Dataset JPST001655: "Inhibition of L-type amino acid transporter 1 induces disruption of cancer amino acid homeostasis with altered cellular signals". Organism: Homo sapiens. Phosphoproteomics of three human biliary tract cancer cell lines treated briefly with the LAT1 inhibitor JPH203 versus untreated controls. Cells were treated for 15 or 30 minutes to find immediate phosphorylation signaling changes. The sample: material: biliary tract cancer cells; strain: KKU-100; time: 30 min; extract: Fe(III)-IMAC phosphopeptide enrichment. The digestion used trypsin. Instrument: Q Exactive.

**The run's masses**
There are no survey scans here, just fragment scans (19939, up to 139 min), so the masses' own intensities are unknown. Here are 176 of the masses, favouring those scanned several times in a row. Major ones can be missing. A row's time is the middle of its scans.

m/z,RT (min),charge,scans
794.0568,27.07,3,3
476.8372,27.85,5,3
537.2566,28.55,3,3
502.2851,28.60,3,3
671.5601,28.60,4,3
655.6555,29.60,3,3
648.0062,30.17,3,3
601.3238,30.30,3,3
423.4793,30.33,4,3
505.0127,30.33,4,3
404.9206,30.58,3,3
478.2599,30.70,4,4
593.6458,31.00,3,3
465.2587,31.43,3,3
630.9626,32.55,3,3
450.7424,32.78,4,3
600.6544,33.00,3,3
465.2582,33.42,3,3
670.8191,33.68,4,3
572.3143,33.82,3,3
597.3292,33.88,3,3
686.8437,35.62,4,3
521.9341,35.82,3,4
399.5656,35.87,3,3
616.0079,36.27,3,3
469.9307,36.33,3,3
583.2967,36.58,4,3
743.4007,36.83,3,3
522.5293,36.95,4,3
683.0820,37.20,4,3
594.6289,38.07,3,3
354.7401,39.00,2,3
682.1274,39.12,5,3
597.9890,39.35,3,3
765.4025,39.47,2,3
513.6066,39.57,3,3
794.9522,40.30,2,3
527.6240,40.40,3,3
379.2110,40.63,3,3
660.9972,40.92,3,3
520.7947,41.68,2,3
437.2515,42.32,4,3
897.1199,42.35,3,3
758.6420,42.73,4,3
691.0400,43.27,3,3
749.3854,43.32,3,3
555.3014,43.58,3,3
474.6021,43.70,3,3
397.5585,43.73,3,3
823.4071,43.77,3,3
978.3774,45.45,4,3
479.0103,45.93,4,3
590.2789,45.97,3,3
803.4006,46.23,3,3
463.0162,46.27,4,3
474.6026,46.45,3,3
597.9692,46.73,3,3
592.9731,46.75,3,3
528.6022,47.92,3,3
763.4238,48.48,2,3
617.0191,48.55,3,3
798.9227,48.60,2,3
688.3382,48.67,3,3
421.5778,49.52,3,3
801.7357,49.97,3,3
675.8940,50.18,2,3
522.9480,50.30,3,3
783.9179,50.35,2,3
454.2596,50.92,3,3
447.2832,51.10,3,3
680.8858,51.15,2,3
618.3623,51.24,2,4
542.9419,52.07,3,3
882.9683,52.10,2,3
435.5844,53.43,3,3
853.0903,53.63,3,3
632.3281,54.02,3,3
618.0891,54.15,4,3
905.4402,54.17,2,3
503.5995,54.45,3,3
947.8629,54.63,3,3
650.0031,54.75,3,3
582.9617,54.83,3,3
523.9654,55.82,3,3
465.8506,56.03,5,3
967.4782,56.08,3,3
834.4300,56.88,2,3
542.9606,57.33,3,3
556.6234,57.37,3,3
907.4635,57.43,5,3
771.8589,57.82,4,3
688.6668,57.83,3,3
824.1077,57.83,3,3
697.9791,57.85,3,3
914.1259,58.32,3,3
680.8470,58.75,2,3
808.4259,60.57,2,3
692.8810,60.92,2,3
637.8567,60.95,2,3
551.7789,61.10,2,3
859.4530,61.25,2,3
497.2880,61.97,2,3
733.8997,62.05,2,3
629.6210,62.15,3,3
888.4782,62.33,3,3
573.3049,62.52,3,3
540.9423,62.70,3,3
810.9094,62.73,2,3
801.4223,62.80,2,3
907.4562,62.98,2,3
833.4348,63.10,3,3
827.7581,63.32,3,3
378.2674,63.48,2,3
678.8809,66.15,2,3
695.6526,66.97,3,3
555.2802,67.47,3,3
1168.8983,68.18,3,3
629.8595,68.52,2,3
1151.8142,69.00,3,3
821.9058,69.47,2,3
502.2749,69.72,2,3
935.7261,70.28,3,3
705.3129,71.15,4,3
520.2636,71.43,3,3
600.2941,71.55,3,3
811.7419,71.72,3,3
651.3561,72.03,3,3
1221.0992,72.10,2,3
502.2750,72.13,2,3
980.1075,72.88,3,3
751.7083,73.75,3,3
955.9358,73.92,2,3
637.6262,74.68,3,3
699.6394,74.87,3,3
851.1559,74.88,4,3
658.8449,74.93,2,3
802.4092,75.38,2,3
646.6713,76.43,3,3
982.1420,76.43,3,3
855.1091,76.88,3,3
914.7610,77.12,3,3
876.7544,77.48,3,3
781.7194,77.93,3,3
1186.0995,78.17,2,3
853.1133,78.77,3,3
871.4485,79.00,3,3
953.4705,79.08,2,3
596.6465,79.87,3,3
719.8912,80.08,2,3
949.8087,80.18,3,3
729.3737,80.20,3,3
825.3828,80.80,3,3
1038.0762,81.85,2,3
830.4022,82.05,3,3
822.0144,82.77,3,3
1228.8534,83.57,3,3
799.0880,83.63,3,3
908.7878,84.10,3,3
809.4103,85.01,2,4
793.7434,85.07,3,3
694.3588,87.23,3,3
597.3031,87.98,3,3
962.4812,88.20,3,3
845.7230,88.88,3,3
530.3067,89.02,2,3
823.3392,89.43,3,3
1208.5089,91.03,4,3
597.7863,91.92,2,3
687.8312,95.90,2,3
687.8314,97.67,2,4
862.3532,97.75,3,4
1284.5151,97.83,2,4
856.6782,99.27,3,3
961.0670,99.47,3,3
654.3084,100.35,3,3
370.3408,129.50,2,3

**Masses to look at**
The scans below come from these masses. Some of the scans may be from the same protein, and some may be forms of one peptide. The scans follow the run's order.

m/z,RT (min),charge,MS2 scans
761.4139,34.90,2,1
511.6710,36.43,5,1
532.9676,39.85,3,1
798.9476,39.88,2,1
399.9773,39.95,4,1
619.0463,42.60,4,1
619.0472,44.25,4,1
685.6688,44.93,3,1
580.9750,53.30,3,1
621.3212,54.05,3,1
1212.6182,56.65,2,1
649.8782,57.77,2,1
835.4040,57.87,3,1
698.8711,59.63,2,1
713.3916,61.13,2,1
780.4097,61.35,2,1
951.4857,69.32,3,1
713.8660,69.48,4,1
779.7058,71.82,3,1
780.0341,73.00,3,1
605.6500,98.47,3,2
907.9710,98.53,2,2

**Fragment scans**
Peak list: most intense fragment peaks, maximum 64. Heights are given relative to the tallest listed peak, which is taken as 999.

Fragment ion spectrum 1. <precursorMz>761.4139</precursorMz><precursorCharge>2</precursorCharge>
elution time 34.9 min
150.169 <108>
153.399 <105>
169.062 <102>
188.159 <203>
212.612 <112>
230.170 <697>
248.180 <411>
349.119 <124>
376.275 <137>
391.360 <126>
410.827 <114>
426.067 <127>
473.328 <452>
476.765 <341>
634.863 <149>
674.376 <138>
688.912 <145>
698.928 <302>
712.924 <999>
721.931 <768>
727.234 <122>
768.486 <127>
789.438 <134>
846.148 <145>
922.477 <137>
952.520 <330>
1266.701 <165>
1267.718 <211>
Peak annotations: 376.275 y1+ +K[+229.1629]; 473.328 y2+ +P; 674.376 b5+; 230.170 intact tag
Call: [+229.1629]-GSGSRPPT[+79.9663]PK[+229.1629]
Confidence in the match: 60%
Next best: [+229.1629]-GSGS[+79.9663]RPPTPK[+229.1629] [15%]; [+229.1629]-GS[+79.9663]GSRPPTPK[+229.1629] [15%]
From: Serine/threonine-protein kinase VRK3 (VRK3, Q8IV63)

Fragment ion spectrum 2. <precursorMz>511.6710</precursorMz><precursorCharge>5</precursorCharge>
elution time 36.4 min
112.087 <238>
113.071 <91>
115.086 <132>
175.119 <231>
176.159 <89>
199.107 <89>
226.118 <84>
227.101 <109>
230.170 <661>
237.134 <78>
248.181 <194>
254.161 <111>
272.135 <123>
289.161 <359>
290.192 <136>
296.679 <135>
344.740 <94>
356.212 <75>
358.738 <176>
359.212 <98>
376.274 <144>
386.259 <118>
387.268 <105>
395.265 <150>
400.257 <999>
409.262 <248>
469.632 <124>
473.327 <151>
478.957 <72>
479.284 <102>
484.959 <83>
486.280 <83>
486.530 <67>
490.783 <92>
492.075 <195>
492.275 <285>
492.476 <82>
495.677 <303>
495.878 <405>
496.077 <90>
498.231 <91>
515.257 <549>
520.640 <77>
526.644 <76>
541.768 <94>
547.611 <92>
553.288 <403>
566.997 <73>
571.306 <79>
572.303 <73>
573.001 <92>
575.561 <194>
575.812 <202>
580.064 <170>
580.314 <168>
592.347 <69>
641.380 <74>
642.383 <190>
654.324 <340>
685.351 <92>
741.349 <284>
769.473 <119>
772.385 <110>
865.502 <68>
Peak annotations: 175.119 y1+ +R; 289.161 y2+ +N; 515.257 y4+ +PE; 741.349 y6+ +PE; 541.768 y9++ +GQR; 654.324 y11++ +PQ; 553.288 y14+++ +PPR; 359.212 b1+ +[+229.1629]-E; 358.738 b2++ +K[+229.1629]; 272.135 y2-NH3+; 498.231 y4-NH3+; 772.385 y13-NH3++; 400.257 b3-H3PO4++; 492.075 p-H3PO4^5; 112.087 imm(R-NH3); 230.170 intact tag; 492.275 p-H3PO4^5 M+1; 492.476 p-H3PO4^5 M+2
Call: [+229.1629]-EK[+229.1629]T[+79.9663]PPRPQGQRPEPENR
Confidence in the match: 99%
From: E3 ubiquitin-protein ligase RNF185 (RNF185, Q96GF1)

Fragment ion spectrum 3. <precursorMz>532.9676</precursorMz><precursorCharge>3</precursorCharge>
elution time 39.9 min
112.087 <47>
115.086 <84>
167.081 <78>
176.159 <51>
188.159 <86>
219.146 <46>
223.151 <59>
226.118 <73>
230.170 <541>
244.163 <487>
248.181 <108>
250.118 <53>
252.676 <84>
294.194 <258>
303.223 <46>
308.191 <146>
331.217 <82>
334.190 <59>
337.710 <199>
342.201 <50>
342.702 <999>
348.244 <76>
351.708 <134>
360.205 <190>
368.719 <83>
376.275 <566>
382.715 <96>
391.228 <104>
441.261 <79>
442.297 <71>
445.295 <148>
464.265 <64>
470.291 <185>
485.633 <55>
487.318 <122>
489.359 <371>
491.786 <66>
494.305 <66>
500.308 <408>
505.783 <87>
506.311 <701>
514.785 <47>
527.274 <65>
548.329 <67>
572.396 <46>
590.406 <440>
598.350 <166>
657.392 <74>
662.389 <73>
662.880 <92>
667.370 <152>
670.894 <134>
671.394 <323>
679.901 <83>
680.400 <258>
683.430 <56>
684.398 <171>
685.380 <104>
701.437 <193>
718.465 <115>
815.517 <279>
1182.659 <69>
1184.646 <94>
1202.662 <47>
Peak annotations: 376.275 y1+ +K[+229.1629]; 489.359 y2+ +L; 590.406 y3+ +T; 718.465 y4+ +Q; 815.517 y5+ +P; 331.217 b1+ +[+229.1629]-T; 487.318 b2+ +R; 244.163 b2++; 308.191 b3++ +Q; 572.396 y3-H2O+; 701.437 y4-NH3+; 470.291 b2-NH3+; 598.350 b3-NH3+; 684.398 b4-H3PO4+; 342.702 b4-H3PO4++; 391.228 b5-H3PO4++; 505.783 b7-H3PO4++; 303.223 a1+; 500.308 p-H3PO4+++; 226.118 internal PQ; 112.087 imm(R-NH3); 230.170 intact tag
Call: [+229.1629]-TRQS[+79.9663]PQTLK[+229.1629]
Confidence in the match: 99%
From: Serine/threonine-protein kinase VRK3 (VRK3, Q8IV63)

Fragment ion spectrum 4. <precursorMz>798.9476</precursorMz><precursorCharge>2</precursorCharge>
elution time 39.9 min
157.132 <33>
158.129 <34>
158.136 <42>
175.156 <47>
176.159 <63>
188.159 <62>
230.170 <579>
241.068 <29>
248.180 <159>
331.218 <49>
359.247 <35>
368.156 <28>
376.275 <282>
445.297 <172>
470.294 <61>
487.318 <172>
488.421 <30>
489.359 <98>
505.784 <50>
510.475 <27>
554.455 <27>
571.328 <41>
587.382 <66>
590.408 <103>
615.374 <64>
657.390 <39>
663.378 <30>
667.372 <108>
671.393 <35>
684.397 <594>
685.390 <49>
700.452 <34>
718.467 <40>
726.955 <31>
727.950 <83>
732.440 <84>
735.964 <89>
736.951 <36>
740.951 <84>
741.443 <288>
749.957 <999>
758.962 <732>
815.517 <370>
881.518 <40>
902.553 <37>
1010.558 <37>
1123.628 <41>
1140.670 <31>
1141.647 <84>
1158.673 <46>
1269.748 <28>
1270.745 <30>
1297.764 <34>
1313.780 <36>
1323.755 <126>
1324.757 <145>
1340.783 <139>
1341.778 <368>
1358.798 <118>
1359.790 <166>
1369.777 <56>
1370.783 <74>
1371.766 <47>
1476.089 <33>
The same neutral mass as scan 3, at another charge and at about the same time. Recurring here: that scan's b1+, b2+, y1+, y2+, y3+, y4+ and y5+.
Peak annotations: 376.275 y1+ +K[+229.1629]; 489.359 y2+ +L; 590.408 y3+ +T; 718.467 y4+ +Q; 815.517 y5+ +P; 331.218 b1+ +[+229.1629]-T; 487.318 b2+ +R; 615.374 b3+ +Q; 359.247 y1-NH3+; 700.452 y4-H2O+; 470.294 b2-NH3+; 684.397 b4-H3PO4+; 1010.558 b7-H3PO4+; 505.784 b7-H3PO4++; 587.382 a3+; 749.957 p-H3PO4++; 230.170 intact tag
Call: [+229.1629]-TRQS[+79.9663]PQTLK[+229.1629]
Confidence in the match: 99%
From: Serine/threonine-protein kinase VRK3 (VRK3, Q8IV63)

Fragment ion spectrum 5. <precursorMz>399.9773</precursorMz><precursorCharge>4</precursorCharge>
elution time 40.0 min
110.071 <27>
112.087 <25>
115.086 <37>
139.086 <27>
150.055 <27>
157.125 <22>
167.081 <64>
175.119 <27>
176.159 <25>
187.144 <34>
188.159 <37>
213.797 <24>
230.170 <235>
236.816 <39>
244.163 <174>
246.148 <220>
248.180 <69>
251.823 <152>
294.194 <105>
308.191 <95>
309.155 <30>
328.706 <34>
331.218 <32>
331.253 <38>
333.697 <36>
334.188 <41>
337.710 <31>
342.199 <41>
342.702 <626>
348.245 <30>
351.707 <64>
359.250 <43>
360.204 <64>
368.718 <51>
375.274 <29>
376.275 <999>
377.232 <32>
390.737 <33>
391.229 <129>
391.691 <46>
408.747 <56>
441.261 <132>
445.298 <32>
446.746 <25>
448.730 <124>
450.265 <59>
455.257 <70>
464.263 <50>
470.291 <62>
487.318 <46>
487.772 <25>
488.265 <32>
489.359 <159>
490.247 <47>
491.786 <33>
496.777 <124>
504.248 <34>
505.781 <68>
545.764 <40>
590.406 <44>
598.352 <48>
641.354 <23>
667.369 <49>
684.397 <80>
The same neutral mass as scan 4, at another charge and at about the same time. Shared peaks include scan 4's b1+, b2+, y1+, y2+ and y3+.
Peak annotations: 376.275 y1+ +K[+229.1629]; 489.359 y2+ +L; 590.406 y3+ +T; 331.218 b1+ +[+229.1629]-T; 487.318 b2+ +R; 244.163 b2++; 308.191 b3++ +Q; 391.691 b4++ +S[+79.9663]; 504.248 b6++ +PQ; 359.250 y1-NH3+; 470.291 b2-NH3+; 598.352 b3-NH3+; 684.397 b4-H3PO4+; 342.702 b4-H3PO4++; 391.229 b5-H3PO4++; 455.257 b6-H3PO4++; 505.781 b7-H3PO4++; 545.764 b7-H2O++; 112.087 imm(R-NH3); 230.170 intact tag
Call: [+229.1629]-TRQS[+79.9663]PQTLK[+229.1629]
Confidence in the match: 99%
From: Serine/threonine-protein kinase VRK3 (VRK3, Q8IV63)

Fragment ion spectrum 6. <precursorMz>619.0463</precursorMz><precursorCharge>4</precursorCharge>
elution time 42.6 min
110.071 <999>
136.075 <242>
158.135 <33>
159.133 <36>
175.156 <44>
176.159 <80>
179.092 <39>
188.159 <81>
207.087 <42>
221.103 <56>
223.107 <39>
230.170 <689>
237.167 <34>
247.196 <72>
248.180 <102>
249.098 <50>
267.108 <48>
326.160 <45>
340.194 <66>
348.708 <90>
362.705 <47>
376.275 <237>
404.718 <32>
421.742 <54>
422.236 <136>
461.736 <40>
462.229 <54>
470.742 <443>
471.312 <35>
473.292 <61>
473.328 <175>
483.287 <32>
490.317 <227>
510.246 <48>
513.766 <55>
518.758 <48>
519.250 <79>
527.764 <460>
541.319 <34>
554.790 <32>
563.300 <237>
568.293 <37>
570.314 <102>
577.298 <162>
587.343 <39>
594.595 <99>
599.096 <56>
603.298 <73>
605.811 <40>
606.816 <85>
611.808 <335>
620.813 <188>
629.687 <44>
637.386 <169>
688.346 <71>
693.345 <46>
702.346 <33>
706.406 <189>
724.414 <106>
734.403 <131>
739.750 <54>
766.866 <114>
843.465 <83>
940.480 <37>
Peak annotations: 376.275 y1+ +K[+229.1629]; 490.317 y2+ +N; 637.386 y3+ +F; 587.343 b3+ +[+229.1629]-RNS; 362.705 b4++ +H; 940.480 b6+ +TD; 470.742 b6++; 527.764 b7++ +N; 577.298 b8++ +V; 620.813 b9++ +S; 702.346 b10++ +Y; 766.866 b11++ +E; 473.292 y2-NH3+; 843.465 y5-H3PO4+; 422.236 y5-H3PO4++; 483.287 b2-NH3+; 570.314 b3-NH3+; 404.718 b5-NH3++; 461.736 b6-H2O++; 462.229 b6-NH3++; 518.758 b7-H2O++; 519.250 b7-NH3++; 568.293 b8-H2O++; 611.808 b9-H2O++; 693.345 b10-H2O++; 249.098 internal EH-H2O; 267.108 internal EH; 110.071 imm(H); 136.075 imm(Y); 230.170 intact tag
Call: [+229.1629]-RNSHTDNVSYEHS[+79.9663]FNK[+229.1629]
Confidence in the match: 99%
From: Adhesion G-protein coupled receptor G6 (ADGRG6, Q86SQ4)

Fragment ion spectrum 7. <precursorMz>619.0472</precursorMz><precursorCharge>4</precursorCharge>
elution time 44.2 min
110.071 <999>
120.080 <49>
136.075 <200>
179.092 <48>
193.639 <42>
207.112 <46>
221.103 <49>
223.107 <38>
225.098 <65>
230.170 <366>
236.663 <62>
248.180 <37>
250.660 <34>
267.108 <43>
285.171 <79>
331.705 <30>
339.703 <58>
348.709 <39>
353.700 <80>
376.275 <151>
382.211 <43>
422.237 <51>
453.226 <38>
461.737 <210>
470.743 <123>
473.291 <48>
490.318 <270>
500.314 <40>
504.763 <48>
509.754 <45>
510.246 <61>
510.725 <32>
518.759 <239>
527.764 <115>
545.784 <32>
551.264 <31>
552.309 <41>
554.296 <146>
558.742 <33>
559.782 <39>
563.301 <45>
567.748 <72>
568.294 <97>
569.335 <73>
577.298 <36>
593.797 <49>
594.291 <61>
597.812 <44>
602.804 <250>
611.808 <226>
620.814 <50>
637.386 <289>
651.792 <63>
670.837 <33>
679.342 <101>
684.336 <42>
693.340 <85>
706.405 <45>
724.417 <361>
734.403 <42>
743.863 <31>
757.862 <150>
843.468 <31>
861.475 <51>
The same precursor as scan 6, but 2 min later. A modification may sit on another residue here, which would move the fragments between the two sites. Shared peaks include scan 6's y1+, y2+ and y3+.
Peak annotations: 376.275 y1+ +K[+229.1629]; 490.318 y2+ +N; 637.386 y3+ +F; 724.417 y4+ +S; 861.475 y5+ +H; 577.298 y7++ +YE; 620.814 y8++ +S; 193.639 b1++ +[+229.1629]-R; 500.314 b2+ +N; 250.660 b2++; 510.725 b6++; 567.748 b7++ +N; 473.291 y2-NH3+; 706.405 y4-H2O+; 843.468 y5-H2O+; 422.237 y5-H2O++; 569.335 b3-H3PO4+; 285.171 b3-H3PO4++; 353.700 b4-H3PO4++; 461.737 b6-H3PO4++; 518.759 b7-H3PO4++; 558.742 b7-H2O++; 568.294 b8-H3PO4++; 611.808 b9-H3PO4++; 651.792 b9-H2O++; 693.340 b10-H3PO4++; 757.862 b11-H3PO4++; 225.098 internal HS; 267.108 internal EH; 110.071 imm(H); 120.080 imm(F); 136.075 imm(Y); 230.170 intact tag
Call: [+229.1629]-RNS[+79.9663]HTDNVSYEHSFNK[+229.1629]
Confidence in the match: 99%
From: Adhesion G-protein coupled receptor G6 (ADGRG6, Q86SQ4)

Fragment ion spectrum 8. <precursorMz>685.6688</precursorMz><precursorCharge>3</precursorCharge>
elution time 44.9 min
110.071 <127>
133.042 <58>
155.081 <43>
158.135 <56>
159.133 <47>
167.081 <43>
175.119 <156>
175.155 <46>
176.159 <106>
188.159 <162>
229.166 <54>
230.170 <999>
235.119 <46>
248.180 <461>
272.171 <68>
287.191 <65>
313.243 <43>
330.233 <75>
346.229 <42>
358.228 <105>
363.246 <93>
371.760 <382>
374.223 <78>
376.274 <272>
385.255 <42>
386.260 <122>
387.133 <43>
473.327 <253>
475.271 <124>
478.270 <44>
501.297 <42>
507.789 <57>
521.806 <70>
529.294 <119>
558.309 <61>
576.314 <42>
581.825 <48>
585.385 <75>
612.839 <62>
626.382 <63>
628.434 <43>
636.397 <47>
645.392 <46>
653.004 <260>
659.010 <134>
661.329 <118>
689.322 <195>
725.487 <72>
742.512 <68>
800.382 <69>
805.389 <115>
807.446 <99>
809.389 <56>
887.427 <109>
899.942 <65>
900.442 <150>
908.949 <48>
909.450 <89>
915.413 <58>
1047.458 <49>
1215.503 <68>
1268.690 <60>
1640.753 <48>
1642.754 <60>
Peak annotations: 376.274 y1+ +K[+229.1629]; 742.512 y4+ +PLR; 371.760 y4++; 1640.753 y11+; 287.191 b1+ +[+229.1629]-G; 358.228 b2+ +A; 529.294 b4+ +GN; 689.322 b5+ +C[+57.0215]; 915.413 b7+ +PE; 628.434 y3-NH3+; 725.487 y4-NH3+; 363.246 y4-NH3++; 521.806 y7-H3PO4++; 1268.690 y9-H3PO4+; 1215.503 b10-H3PO4+; 330.233 a2+; 501.297 a4+; 661.329 a5+; 887.427 a7+; 653.004 p-H3PO4+++; 387.133 internal C[+57.0215]PE; 133.042 imm(C(cam)); 230.170 intact tag
Call: [+229.1629]-GAGNC[+57.0215]PEC[+57.0215]GT[+79.9663]PLRK[+229.1629]
Confidence in the match: 99%
From: CDK-activating kinase assembly factor MAT1 (MNAT1, P51948)

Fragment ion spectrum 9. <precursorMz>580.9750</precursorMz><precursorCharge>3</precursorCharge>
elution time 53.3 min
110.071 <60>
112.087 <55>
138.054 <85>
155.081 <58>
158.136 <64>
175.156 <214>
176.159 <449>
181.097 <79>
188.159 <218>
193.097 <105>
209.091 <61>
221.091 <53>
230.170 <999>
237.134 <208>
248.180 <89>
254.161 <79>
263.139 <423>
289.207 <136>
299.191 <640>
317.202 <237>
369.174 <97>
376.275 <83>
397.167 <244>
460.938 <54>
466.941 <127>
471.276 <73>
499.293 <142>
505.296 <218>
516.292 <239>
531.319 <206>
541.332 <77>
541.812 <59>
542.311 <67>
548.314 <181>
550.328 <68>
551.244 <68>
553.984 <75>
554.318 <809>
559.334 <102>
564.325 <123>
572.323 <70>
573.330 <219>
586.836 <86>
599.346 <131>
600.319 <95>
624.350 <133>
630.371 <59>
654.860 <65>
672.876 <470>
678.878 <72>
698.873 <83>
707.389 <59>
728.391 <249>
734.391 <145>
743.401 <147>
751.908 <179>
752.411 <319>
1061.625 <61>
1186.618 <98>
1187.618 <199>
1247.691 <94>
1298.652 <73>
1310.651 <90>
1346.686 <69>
Peak annotations: 263.139 y2+ +PF; 516.292 y4+ +PR; 1061.625 y7+ +TSK[+229.1629]; 531.319 y7++; 1247.691 y9+ +GE; 624.350 y9++; 672.876 y10++ +P; 397.167 b1+ +[+229.1629]-S[+79.9663]; 551.244 b3+ +PG; 586.836 y8-H2O++; 564.325 b7-H3PO4++; 369.174 a1+; 548.314 p-H3PO4+++; 112.087 imm(R-NH3); 230.170 intact tag
Call: [+229.1629]-S[+79.9663]PGETSK[+229.1629]PRPF
Confidence in the match: 99%
From: NSFL1 cofactor p47 (NSFL1C, Q9UNZ2)

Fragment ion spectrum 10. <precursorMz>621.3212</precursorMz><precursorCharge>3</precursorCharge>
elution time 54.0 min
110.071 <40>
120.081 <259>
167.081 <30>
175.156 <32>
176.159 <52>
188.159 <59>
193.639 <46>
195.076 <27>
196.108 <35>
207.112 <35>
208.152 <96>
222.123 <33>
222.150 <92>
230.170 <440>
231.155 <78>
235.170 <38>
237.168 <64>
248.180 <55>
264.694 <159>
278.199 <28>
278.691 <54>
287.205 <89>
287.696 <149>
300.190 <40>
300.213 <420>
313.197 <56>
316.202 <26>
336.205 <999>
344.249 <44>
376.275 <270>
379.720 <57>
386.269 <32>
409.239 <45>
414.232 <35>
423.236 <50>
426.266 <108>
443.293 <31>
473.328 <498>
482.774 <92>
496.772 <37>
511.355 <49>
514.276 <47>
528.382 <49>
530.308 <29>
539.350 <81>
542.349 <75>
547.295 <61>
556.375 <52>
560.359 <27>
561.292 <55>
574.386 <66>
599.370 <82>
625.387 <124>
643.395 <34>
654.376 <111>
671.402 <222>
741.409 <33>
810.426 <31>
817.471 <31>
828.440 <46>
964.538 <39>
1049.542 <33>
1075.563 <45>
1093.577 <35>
Peak annotations: 376.275 y1+ +K[+229.1629]; 473.328 y2+ +P; 237.168 y2++; 560.359 y3+ +S; 386.269 b1+ +[+229.1629]-R; 193.639 b1++; 443.293 b2+ +G; 222.150 b2++; 556.375 b3+ +L; 278.691 b3++; 671.402 b4+ +N[+0.9840]; 336.205 b4++; 542.349 y3-H2O+; 643.395 y4-H2O+; 1093.577 y8-H3PO4+; 426.266 b2-NH3+; 539.350 b3-NH3+; 654.376 b4-NH3+; 414.232 b6-H3PO4++; 528.382 a3+; 120.081 imm(F); 230.170 intact tag
Call: [+229.1629]-RGLN[+0.9840]S[+79.9663]SFETSPK[+229.1629]
Confidence in the match: 45%
Next best: none of these [55%]
From: Serine/threonine-protein kinase VRK3 (VRK3, Q8IV63), if the peptide is right

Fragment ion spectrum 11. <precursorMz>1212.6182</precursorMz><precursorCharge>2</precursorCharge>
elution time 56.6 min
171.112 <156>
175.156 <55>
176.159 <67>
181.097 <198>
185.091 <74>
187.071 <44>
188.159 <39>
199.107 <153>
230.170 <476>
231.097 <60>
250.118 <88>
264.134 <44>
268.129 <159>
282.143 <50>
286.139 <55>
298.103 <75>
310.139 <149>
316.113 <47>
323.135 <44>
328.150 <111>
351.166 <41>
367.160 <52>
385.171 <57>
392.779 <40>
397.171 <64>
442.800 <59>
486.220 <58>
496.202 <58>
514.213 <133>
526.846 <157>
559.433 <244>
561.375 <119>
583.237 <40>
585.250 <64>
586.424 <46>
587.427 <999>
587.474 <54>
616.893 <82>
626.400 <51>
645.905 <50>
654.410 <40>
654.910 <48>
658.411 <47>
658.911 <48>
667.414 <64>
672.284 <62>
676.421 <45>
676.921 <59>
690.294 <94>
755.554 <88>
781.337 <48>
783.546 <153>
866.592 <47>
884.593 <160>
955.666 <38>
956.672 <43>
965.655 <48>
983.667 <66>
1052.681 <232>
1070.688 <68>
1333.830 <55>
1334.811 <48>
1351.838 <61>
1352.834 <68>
Peak annotations: 690.294 y7+; 587.427 b1+ +[+229.1629]-K[+229.1629]; 783.546 b3+ +PV; 884.593 b4+ +T; 983.667 b5+ +V; 672.284 y7-H2O+; 866.592 b4-H2O+; 965.655 b5-H2O+; 1052.681 b6-H3PO4+; 1351.838 b9-H3PO4+; 676.421 b9-H3PO4++; 559.433 a1+; 755.554 a3+; 955.666 a5+; 268.129 internal PTS-H2O; 286.139 internal PTS; 298.103 internal EGE-H2O; 310.139 internal PTE-H2O; 316.113 internal EGE; 328.150 internal PTE; 385.171 internal PTEG; 514.213 internal PTEGE; 585.250 internal PTEGEA; 230.170 intact tag; 676.921 b9-H3PO4++ M+1; 956.672 a5+ M+1; 1352.834 b9-H3PO4+ M+1
Call: [+229.1629]-K[+229.1629]PVTVS[+79.9663]PTTPTSPTEGEAS
Confidence in the match: 45%
Next best: [+229.1629]-K[+229.1629]PVTVSPTT[+79.9663]PTSPTEGEAS [35%]; [+229.1629]-K[+229.1629]PVTVSPT[+79.9663]TPTSPTEGEAS [5%]; none of these [15%]
From: Cytoplasmic dynein 1 light intermediate chain 1 (DYNC1LI1, Q9Y6G9)

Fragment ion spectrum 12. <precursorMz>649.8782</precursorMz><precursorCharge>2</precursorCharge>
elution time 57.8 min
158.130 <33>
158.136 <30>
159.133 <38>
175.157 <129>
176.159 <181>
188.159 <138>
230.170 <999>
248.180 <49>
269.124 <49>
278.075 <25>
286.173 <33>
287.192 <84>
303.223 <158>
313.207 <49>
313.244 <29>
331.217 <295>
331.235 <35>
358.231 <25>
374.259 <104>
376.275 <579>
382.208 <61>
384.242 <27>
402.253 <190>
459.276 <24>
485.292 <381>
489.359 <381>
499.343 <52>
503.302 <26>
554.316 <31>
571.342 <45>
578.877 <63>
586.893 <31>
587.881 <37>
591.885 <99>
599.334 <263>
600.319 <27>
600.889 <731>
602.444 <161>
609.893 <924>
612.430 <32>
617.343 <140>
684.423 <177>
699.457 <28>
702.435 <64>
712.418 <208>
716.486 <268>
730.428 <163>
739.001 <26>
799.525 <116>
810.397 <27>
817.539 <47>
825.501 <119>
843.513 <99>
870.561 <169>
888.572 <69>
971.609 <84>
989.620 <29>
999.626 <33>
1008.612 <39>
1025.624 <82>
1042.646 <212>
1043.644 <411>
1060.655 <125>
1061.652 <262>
Peak annotations: 376.275 y1+ +K[+229.1629]; 489.359 y2+ +I; 602.444 y3+ +I; 716.486 y4+ +N; 331.217 b1+ +[+229.1629]-T; 402.253 b2+ +A; 810.397 b5+ +T[+79.9663]NI; 699.457 y4-NH3+; 799.525 y5-H3PO4+; 870.561 y6-H3PO4+; 384.242 b2-H2O+; 485.292 b3-H3PO4+; 599.334 b4-H3PO4+; 712.418 b5-H3PO4+; 825.501 b6-H3PO4+; 303.223 a1+; 374.259 a2+; 600.889 p-H3PO4++; 230.170 intact tag
Call: [+229.1629]-TAT[+79.9663]NIIK[+229.1629]
Confidence in the match: 90%
Next best: [+229.1629]-TAT[+79.9663]NLLK[+229.1629] [10%]
From: Adhesion G-protein coupled receptor G6 (ADGRG6, Q86SQ4) (or a close relative)

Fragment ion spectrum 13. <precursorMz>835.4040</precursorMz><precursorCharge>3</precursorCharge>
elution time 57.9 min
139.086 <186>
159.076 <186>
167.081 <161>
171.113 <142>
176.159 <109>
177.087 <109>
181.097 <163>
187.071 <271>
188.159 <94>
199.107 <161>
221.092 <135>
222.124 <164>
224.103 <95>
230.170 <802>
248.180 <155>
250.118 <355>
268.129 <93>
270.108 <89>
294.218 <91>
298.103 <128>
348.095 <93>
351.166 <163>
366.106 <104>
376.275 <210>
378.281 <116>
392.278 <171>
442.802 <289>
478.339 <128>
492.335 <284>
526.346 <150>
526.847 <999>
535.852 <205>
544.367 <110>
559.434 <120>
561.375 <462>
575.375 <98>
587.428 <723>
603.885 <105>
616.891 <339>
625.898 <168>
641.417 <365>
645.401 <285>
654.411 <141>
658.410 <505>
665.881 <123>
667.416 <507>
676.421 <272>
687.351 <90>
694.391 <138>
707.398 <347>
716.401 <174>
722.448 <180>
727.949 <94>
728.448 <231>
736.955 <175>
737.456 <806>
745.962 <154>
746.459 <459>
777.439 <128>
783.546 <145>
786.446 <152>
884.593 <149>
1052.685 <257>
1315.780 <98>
Peak annotations: 177.087 y2+ +AS; 587.428 b1+ +[+229.1629]-K[+229.1629]; 294.218 b1++; 783.546 b3+ +PV; 392.278 b3++; 884.593 b4+ +T; 442.802 b4++; 492.335 b5++ +V; 159.076 y2-H2O+; 1052.685 b6-H3PO4+; 526.847 b6-H3PO4++; 575.375 b7-H3PO4++; 625.898 b8-H3PO4++; 665.881 b8-H2O++; 676.421 b9-H3PO4++; 716.401 b9-H2O++; 559.434 a1+; 348.095 internal S[+79.9663]PT-H2O; 366.106 internal S[+79.9663]PT; 230.170 intact tag
Call: [+229.1629]-K[+229.1629]PVTVS[+79.9663]PTTPTS[+79.9663]PTEGEAS
Confidence in the match: 50%
Next best: [+229.1629]-K[+229.1629]PVTVS[+79.9663]PTTPTSPT[+79.9663]EGEAS [20%]; [+229.1629]-K[+229.1629]PVTVS[+79.9663]PTT[+79.9663]PTSPTEGEAS [15%]; [+229.1629]-K[+229.1629]PVTVS[+79.9663]PTTPT[+79.9663]SPTEGEAS [10%]
From: Cytoplasmic dynein 1 light intermediate chain 1 (DYNC1LI1, Q9Y6G9)

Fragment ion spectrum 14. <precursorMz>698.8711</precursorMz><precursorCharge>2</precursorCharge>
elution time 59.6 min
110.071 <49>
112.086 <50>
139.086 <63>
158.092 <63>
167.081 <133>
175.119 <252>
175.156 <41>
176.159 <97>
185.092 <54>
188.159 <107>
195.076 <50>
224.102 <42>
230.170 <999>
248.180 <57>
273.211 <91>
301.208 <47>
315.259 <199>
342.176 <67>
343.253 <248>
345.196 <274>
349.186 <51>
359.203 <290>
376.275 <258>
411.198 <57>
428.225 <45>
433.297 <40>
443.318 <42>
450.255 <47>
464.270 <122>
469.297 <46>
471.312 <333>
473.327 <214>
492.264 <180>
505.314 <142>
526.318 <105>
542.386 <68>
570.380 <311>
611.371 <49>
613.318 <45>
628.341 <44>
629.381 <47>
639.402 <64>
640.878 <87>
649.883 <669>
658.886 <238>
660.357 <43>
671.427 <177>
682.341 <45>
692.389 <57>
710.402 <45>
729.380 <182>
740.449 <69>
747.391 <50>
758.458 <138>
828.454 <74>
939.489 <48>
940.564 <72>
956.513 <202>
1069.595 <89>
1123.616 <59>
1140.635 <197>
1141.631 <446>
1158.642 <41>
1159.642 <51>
Peak annotations: 175.119 y1+ +R; 359.203 y3+ +PS; 343.253 b1+ +[+229.1629]-I; 471.312 b2+ +Q; 570.380 b3+ +V; 671.427 b4+ +T; 758.458 b5+ +S; 158.092 y1-NH3+; 342.176 y3-NH3+; 428.225 y4-H3PO4+; 628.341 y6-H3PO4+; 729.380 y7-H3PO4+; 828.454 y8-H3PO4+; 956.513 y9-H3PO4+; 740.449 b5-H2O+; 940.564 b7-H3PO4+; 315.259 a1+; 443.318 a2+; 542.386 a3+; 649.883 p-H3PO4++; 167.081 internal PS-H2O; 185.092 internal PS; 112.086 imm(R-NH3); 230.170 intact tag
Call: [+229.1629]-IQVTSLS[+79.9663]PSR
Confidence in the match: 99%
From: Centlein (CNTLN, Q9NXG0)

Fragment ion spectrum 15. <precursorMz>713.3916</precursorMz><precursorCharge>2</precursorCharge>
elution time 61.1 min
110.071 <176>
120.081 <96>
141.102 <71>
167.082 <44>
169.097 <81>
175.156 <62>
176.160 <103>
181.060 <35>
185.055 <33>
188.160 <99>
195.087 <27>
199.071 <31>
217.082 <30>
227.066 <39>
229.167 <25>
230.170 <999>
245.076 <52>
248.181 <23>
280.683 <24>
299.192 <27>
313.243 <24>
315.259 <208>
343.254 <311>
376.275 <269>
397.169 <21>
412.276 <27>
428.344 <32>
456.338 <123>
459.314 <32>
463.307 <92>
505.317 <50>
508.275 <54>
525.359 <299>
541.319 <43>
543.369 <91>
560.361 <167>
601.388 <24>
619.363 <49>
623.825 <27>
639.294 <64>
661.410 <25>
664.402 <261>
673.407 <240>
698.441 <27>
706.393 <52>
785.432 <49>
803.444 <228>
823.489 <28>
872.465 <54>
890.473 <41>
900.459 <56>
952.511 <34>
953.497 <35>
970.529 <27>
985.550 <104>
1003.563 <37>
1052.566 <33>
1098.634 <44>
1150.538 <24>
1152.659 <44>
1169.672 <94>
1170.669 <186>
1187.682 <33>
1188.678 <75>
Peak annotations: 376.275 y1+ +K[+229.1629]; 505.317 y2+ +E; 619.363 y3+ +N; 706.393 y4+ +S; 803.444 y5+ +P; 343.254 b1+ +[+229.1629]-L; 456.338 b2+ +L; 785.432 y5-H2O+; 872.465 y6-H3PO4+; 985.550 y7-H3PO4+; 525.359 b3-H3PO4+; 823.489 b6-H3PO4+; 315.259 a1+; 428.344 a2+; 664.402 p-H3PO4++; 230.170 intact tag
Call: [+229.1629]-LLS[+79.9663]PSNEK[+229.1629]
Confidence in the match: 99%
From: Ubiquitin carboxyl-terminal hydrolase 10 (USP10, Q14694)

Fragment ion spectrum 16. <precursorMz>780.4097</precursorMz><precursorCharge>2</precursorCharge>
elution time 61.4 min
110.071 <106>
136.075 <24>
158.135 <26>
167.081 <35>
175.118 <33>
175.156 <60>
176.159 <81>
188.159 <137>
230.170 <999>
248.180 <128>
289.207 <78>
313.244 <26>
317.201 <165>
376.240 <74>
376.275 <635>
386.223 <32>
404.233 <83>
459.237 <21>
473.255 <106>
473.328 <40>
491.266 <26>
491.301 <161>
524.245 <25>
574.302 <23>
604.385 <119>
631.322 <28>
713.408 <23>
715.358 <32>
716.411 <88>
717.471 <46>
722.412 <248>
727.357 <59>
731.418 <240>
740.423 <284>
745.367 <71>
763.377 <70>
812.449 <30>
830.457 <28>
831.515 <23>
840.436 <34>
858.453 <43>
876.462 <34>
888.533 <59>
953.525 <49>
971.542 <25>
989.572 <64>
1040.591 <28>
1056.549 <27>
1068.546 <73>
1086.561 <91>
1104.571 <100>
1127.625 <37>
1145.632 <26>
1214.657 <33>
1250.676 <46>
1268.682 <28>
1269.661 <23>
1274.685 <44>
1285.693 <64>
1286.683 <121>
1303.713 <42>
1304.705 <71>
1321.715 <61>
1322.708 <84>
Peak annotations: 376.275 y1+ +K[+229.1629]; 491.301 y2+ +D; 604.385 y3+ +L; 717.471 y4+ +L; 831.515 y5+ +N; 888.533 y6+ +G; 317.201 b1+ +[+229.1629]-S; 404.233 b2+ +S; 491.266 b3+ +S; 1145.632 y9-H3PO4+; 386.223 b2-H2O+; 473.255 b3-H2O+; 574.302 b4-H3PO4+; 631.322 b5-H3PO4+; 745.367 b6-H3PO4+; 858.453 b7-H3PO4+; 971.542 b8-H3PO4+; 1086.561 b9-H3PO4+; 289.207 a1+; 376.240 a2+; 731.418 p-H3PO4++; 230.170 intact tag
Call: [+229.1629]-SSST[+79.9663]GNLLDK[+229.1629]
Confidence in the match: 50%
Next best: [+229.1629]-SSS[+79.9663]TGNLLDK[+229.1629] [45%]
From: BAR/IMD domain-containing adapter protein 2 (BAIAP2, Q9UQB8)

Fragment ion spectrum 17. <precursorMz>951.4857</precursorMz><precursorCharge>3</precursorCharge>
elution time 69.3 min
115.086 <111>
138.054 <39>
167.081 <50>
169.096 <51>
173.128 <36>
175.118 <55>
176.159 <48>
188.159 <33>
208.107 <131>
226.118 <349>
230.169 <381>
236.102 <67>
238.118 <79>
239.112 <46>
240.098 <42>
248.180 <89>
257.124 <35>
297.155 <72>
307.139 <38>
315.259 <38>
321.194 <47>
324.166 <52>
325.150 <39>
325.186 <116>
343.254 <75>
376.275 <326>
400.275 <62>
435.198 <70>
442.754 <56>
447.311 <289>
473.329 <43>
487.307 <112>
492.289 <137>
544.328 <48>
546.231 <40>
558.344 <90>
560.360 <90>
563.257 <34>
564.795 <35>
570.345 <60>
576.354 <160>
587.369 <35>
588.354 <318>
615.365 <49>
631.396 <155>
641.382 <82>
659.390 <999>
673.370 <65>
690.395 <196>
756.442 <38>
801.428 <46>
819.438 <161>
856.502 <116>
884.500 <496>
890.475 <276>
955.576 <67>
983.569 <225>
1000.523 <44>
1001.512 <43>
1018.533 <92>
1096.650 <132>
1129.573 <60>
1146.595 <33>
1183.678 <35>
Peak annotations: 376.275 y1+ +K[+229.1629]; 447.311 y2+ +A; 576.354 y3+ +E; 690.395 y4+ +N; 819.438 y5+ +E; 890.475 y6+ +A; 1018.533 y7+ +Q; 1146.595 y8+ +Q; 343.254 b1+ +[+229.1629]-L; 400.275 b2+ +G; 487.307 b3+ +S; 588.354 b4+ +T; 659.390 b5+ +A; 756.442 b6+ +P; 884.500 b7+ +Q; 983.569 b8+ +V; 1096.650 b9+ +L; 1183.678 b10+ +S; 558.344 y3-H2O+; 673.370 y4-NH3+; 801.428 y5-H2O+; 1000.523 y7-H2O+; 1001.512 y7-NH3+; 1129.573 y8-NH3+; 564.795 y8-H2O++; 570.345 b4-H2O+; 641.382 b5-H2O+; 315.259 a1+; 560.360 a4+; 631.396 a5+; 856.502 a7+; 955.576 a8+; 169.096 internal AP; 226.118 internal PQ; 257.124 internal QQ; 297.155 internal APQ; 325.186 internal PQV; 230.169 intact tag
Call: [+229.1629]-LGSTAPQVLSTSS[+79.9663]PAQQAENEAK[+229.1629]
Confidence in the match: 70%
Next best: [+229.1629]-LGSTAPQVLSTS[+79.9663]SPAQQAENEAK[+229.1629] [15%]; [+229.1629]-LGSTAPQVLST[+79.9663]SSPAQQAENEAK[+229.1629] [10%]
From: NSFL1 cofactor p47 (NSFL1C, Q9UNZ2)

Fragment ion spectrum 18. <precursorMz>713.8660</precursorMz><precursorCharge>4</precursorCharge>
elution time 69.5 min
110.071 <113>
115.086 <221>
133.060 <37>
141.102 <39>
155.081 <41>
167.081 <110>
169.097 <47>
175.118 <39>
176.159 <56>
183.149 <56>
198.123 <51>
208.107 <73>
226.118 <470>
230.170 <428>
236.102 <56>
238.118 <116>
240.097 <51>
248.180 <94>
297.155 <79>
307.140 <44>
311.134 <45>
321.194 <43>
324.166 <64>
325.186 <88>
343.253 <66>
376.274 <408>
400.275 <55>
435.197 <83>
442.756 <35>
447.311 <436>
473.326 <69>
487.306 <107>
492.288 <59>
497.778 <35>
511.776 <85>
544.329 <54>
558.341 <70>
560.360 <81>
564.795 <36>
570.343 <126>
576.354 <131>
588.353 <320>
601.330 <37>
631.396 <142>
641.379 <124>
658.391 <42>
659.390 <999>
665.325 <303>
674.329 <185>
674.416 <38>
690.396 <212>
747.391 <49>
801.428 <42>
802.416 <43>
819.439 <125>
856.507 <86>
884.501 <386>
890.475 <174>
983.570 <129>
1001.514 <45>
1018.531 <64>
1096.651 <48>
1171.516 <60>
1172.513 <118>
Peak annotations: 376.274 y1+ +K[+229.1629]; 447.311 y2+ +A; 576.354 y3+ +E; 690.396 y4+ +N; 819.439 y5+ +E; 890.475 y6+ +A; 1018.531 y7+ +Q; 343.253 b1+ +[+229.1629]-L; 400.275 b2+ +G; 487.306 b3+ +S; 588.353 b4+ +T; 659.390 b5+ +A; 884.501 b7+ +PQ; 983.570 b8+ +V; 1096.651 b9+ +L; 558.341 y3-H2O+; 801.428 y5-H2O+; 802.416 y5-NH3+; 1001.514 y7-NH3+; 564.795 y8-H2O++; 570.343 b4-H2O+; 641.379 b5-H2O+; 560.360 a4+; 631.396 a5+; 856.507 a7+; 141.102 internal AP-CO; 169.097 internal AP; 198.123 internal PQ-CO; 226.118 internal PQ; 297.155 internal APQ; 325.186 internal PQV; 230.170 intact tag
Call: [+229.1629]-LGSTAPQVLSTSS[+79.9663]PAQQAENEAK[+229.1629]
Confidence in the match: 60%
Next best: [+229.1629]-LGSTAPQVLS[+79.9663]TSSPAQQAENEAK[+229.1629] [15%]; [+229.1629]-LGSTAPQVLSTS[+79.9663]SPAQQAENEAK[+229.1629] [15%]; [+229.1629]-LGSTAPQVLST[+79.9663]SSPAQQAENEAK[+229.1629] [10%]
From: NSFL1 cofactor p47 (NSFL1C, Q9UNZ2)

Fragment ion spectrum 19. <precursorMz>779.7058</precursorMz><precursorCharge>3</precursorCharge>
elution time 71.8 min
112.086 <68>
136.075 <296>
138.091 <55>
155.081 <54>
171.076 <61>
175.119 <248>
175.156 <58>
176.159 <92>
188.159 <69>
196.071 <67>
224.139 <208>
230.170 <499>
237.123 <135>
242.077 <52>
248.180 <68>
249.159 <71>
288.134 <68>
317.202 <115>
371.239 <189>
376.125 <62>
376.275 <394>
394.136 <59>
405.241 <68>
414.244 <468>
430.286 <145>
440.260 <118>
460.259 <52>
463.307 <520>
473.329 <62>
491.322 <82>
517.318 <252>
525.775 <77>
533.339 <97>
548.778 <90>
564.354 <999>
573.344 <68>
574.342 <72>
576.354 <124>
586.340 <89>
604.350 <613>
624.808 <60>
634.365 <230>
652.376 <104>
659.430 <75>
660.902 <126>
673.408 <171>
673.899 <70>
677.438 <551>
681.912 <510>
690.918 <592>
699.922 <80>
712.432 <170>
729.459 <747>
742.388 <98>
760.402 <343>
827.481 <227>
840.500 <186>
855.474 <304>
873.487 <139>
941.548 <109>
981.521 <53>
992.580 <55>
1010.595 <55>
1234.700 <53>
Peak annotations: 376.275 y1+ +K[+229.1629]; 463.307 y2+ +S; 564.354 y3+ +T; 677.438 y4+ +L; 840.500 y5+ +Y; 941.548 y6+ +T; 317.202 b1+ +[+229.1629]-S; 430.286 b2+ +L; 517.318 b3+ +S; 604.350 b4+ +S; 659.430 y4-H2O+; 586.340 b4-H2O+; 760.402 b6-H3PO4+; 873.487 b7-H3PO4+; 576.354 a4+; 136.075 imm(Y); 230.170 intact tag
Call: [+229.1629]-SLSSSS[+79.9663]IGS[+79.9663]NSTYLTSK[+229.1629]
Confidence in the match: 30%
Next best: [+229.1629]-SLSSS[+79.9663]SIGS[+79.9663]NSTYLTSK[+229.1629] [25%]; [+229.1629]-SLSSSS[+79.9663]IGSNS[+79.9663]TYLTSK[+229.1629] [20%]; [+229.1629]-SLSSS[+79.9663]SIGSNS[+79.9663]TYLTSK[+229.1629] [15%]
From: Adhesion G-protein coupled receptor G6 (ADGRG6, Q86SQ4)

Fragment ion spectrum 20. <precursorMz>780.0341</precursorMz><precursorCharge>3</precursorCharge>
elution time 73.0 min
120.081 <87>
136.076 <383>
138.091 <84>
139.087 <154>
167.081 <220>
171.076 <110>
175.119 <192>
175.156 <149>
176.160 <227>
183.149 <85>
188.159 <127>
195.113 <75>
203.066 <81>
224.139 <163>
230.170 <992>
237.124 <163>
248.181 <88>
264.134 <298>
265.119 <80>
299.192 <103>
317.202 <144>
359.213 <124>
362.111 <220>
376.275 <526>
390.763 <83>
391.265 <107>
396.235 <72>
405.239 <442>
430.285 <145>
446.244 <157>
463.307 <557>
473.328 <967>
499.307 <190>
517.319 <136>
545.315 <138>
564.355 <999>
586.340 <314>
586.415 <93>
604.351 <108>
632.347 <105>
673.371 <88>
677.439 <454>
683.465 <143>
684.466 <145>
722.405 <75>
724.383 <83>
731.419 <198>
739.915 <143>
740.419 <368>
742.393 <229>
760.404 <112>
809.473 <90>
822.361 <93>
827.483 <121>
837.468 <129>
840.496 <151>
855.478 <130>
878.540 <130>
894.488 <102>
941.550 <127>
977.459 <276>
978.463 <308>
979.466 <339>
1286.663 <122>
Peak annotations: 376.275 y1+ +K[+229.1629]; 463.307 y2+ +S; 564.355 y3+ +T; 677.439 y4+ +L; 840.496 y5+ +Y; 941.550 y6+ +T; 317.202 b1+ +[+229.1629]-S; 430.285 b2+ +L; 517.319 b3+ +S; 604.351 b4+ +S; 499.307 b3-H2O+; 586.340 b4-H2O+; 673.371 b5-H3PO4+; 760.404 b6-H3PO4+; 136.076 imm(Y); 230.170 intact tag
Call: [+229.1629]-SLSSS[+79.9663]SIGS[+79.9663]NSTYLTSK[+229.1629] at M+1
Confidence in the match: 30%
Next best: [+229.1629]-SLSSS[+79.9663]SIGSNS[+79.9663]TYLTSK[+229.1629] at M+1 [15%]; [+229.1629]-SLSSSS[+79.9663]IGS[+79.9663]NSTYLTSK[+229.1629] at M+1 [15%]; [+229.1629]-SLSSSS[+79.9663]IGSNS[+79.9663]TYLTSK[+229.1629] at M+1 [10%]; none of these [30%]
From: Adhesion G-protein coupled receptor G6 (ADGRG6, Q86SQ4), if the peptide is right

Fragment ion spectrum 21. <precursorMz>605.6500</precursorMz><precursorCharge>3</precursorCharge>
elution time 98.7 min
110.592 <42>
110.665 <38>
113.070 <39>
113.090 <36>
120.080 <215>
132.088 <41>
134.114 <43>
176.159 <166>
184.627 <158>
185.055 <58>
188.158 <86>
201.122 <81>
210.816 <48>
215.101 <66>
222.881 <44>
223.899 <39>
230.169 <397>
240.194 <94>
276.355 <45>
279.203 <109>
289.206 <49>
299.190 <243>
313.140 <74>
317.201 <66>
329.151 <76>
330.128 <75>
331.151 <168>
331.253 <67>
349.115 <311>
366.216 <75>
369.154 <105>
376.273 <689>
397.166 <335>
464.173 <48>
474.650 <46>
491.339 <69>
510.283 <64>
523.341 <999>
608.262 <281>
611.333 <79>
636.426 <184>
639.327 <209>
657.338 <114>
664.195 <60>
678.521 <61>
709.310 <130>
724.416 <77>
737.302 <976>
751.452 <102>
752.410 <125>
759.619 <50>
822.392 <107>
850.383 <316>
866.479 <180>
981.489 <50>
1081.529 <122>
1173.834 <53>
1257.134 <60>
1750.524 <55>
Peak annotations: 376.273 y1+ +K[+229.1629]; 523.341 y2+ +F; 636.426 y3+ +L; 751.452 y4+ +D; 866.479 y5+ +D; 397.166 b1+ +[+229.1629]-S[+79.9663]; 608.262 b3+ +PN; 737.302 b4+ +E; 850.383 b5+ +L; 510.283 b3-H3PO4+; 639.327 b4-H3PO4+; 752.410 b5-H3PO4+; 1081.529 b8-H3PO4+; 709.310 a4+; 822.392 a5+; 215.101 internal VD; 330.128 internal VDD; 120.080 imm(F); 230.169 intact tag
Call: [+229.1629]-S[+79.9663]PNELVDDLFK[+229.1629]
Confidence in the match: 99%
From: NSFL1 cofactor p47 (NSFL1C, Q9UNZ2)

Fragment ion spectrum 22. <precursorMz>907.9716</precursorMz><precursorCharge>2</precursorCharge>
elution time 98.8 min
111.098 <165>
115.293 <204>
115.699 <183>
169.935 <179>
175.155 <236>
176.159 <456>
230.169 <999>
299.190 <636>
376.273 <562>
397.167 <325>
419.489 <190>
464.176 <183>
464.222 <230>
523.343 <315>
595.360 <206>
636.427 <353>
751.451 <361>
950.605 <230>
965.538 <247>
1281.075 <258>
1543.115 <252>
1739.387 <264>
Same neutral mass as scan 21, at another charge and at about the same time. Shared peaks include that scan's b1+, y1+, y2+, y3+ and y4+.
Peak annotations: 376.273 y1+ +K[+229.1629]; 523.343 y2+ +F; 636.427 y3+ +L; 751.451 y4+ +D; 965.538 y6+ +VD; 397.167 b1+ +[+229.1629]-S[+79.9663]; 230.169 intact tag
Call: [+229.1629]-S[+79.9663]PNELVDDLFK[+229.1629]
Confidence in the match: 99%
From: NSFL1 cofactor p47 (NSFL1C, Q9UNZ2)

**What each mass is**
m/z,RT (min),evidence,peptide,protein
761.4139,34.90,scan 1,[+229.1629]-GSGSRPPT[+79.9663]PK[+229.1629] (site uncertain),VRK3
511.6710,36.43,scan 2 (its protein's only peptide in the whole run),[+229.1629]-EK[+229.1629]T[+79.9663]PPRPQGQRPEPENR,RNF185 (rests on one peptide)
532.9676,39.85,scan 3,[+229.1629]-TRQS[+79.9663]PQTLK[+229.1629],VRK3
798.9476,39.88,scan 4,[+229.1629]-TRQS[+79.9663]PQTLK[+229.1629],VRK3
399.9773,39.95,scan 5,[+229.1629]-TRQS[+79.9663]PQTLK[+229.1629],VRK3
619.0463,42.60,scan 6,[+229.1629]-RNSHTDNVSYEHS[+79.9663]FNK[+229.1629],ADGRG6
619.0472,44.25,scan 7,[+229.1629]-RNS[+79.9663]HTDNVSYEHSFNK[+229.1629],ADGRG6
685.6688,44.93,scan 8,[+229.1629]-GAGNC[+57.0215]PEC[+57.0215]GT[+79.9663]PLRK[+229.1629],MNAT1
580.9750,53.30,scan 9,[+229.1629]-S[+79.9663]PGETSK[+229.1629]PRPF,NSFL1C
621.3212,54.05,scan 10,[+229.1629]-RGLN[+0.9840]S[+79.9663]SFETSPK[+229.1629] (only a guess),"VRK3, if the peptide is right"
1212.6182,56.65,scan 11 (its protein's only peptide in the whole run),[+229.1629]-K[+229.1629]PVTVS[+79.9663]PTTPTSPTEGEAS (site uncertain),DYNC1LI1 (rests on one peptide)
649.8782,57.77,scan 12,[+229.1629]-TAT[+79.9663]NIIK[+229.1629],ADGRG6 (or a close relative)
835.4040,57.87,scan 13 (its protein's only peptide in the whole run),[+229.1629]-K[+229.1629]PVTVS[+79.9663]PTTPTS[+79.9663]PTEGEAS (site uncertain),DYNC1LI1 (rests on one peptide)
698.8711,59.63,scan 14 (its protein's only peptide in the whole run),[+229.1629]-IQVTSLS[+79.9663]PSR,CNTLN (rests on one peptide)
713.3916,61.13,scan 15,[+229.1629]-LLS[+79.9663]PSNEK[+229.1629],USP10
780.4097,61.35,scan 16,[+229.1629]-SSST[+79.9663]GNLLDK[+229.1629] (site uncertain),BAIAP2
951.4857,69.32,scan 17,[+229.1629]-LGSTAPQVLSTSS[+79.9663]PAQQAENEAK[+229.1629] (site uncertain),NSFL1C
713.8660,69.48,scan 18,[+229.1629]-LGSTAPQVLSTSS[+79.9663]PAQQAENEAK[+229.1629] (site uncertain),NSFL1C
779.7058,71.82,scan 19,[+229.1629]-SLSSSS[+79.9663]IGS[+79.9663]NSTYLTSK[+229.1629] (site uncertain),ADGRG6
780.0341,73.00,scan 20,[+229.1629]-SLSSS[+79.9663]SIGS[+79.9663]NSTYLTSK[+229.1629] at M+1 (only a guess),"ADGRG6, if the peptide is right"
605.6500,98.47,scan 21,[+229.1629]-S[+79.9663]PNELVDDLFK[+229.1629],NSFL1C
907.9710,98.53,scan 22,[+229.1629]-S[+79.9663]PNELVDDLFK[+229.1629],NSFL1C

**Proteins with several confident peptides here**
- Scans 1, 3, 4 and 5: 2 peptides of Serine/threonine-protein kinase VRK3 (VRK3, Q8IV63). These scans cover residues 97-106 and 133-141 of its 474 residues. Scan 10 may belong here too.
- Scans 6, 7, 12 and 19: 3 peptides of Adhesion G-protein coupled receptor G6 (ADGRG6, Q86SQ4). These scans cover residues 1145-1151, 1160-1176 and 1187-1202 of its 1221 residues. 1 of the peptides could also come from a close relative. Scan 20 may belong here too.
- Scans 9, 17, 18, 21 and 22: 3 peptides of NSFL1 cofactor p47 (NSFL1C, Q9UNZ2). These scans cover residues 114-124, 140-150 and 260-282 of its 370 residues.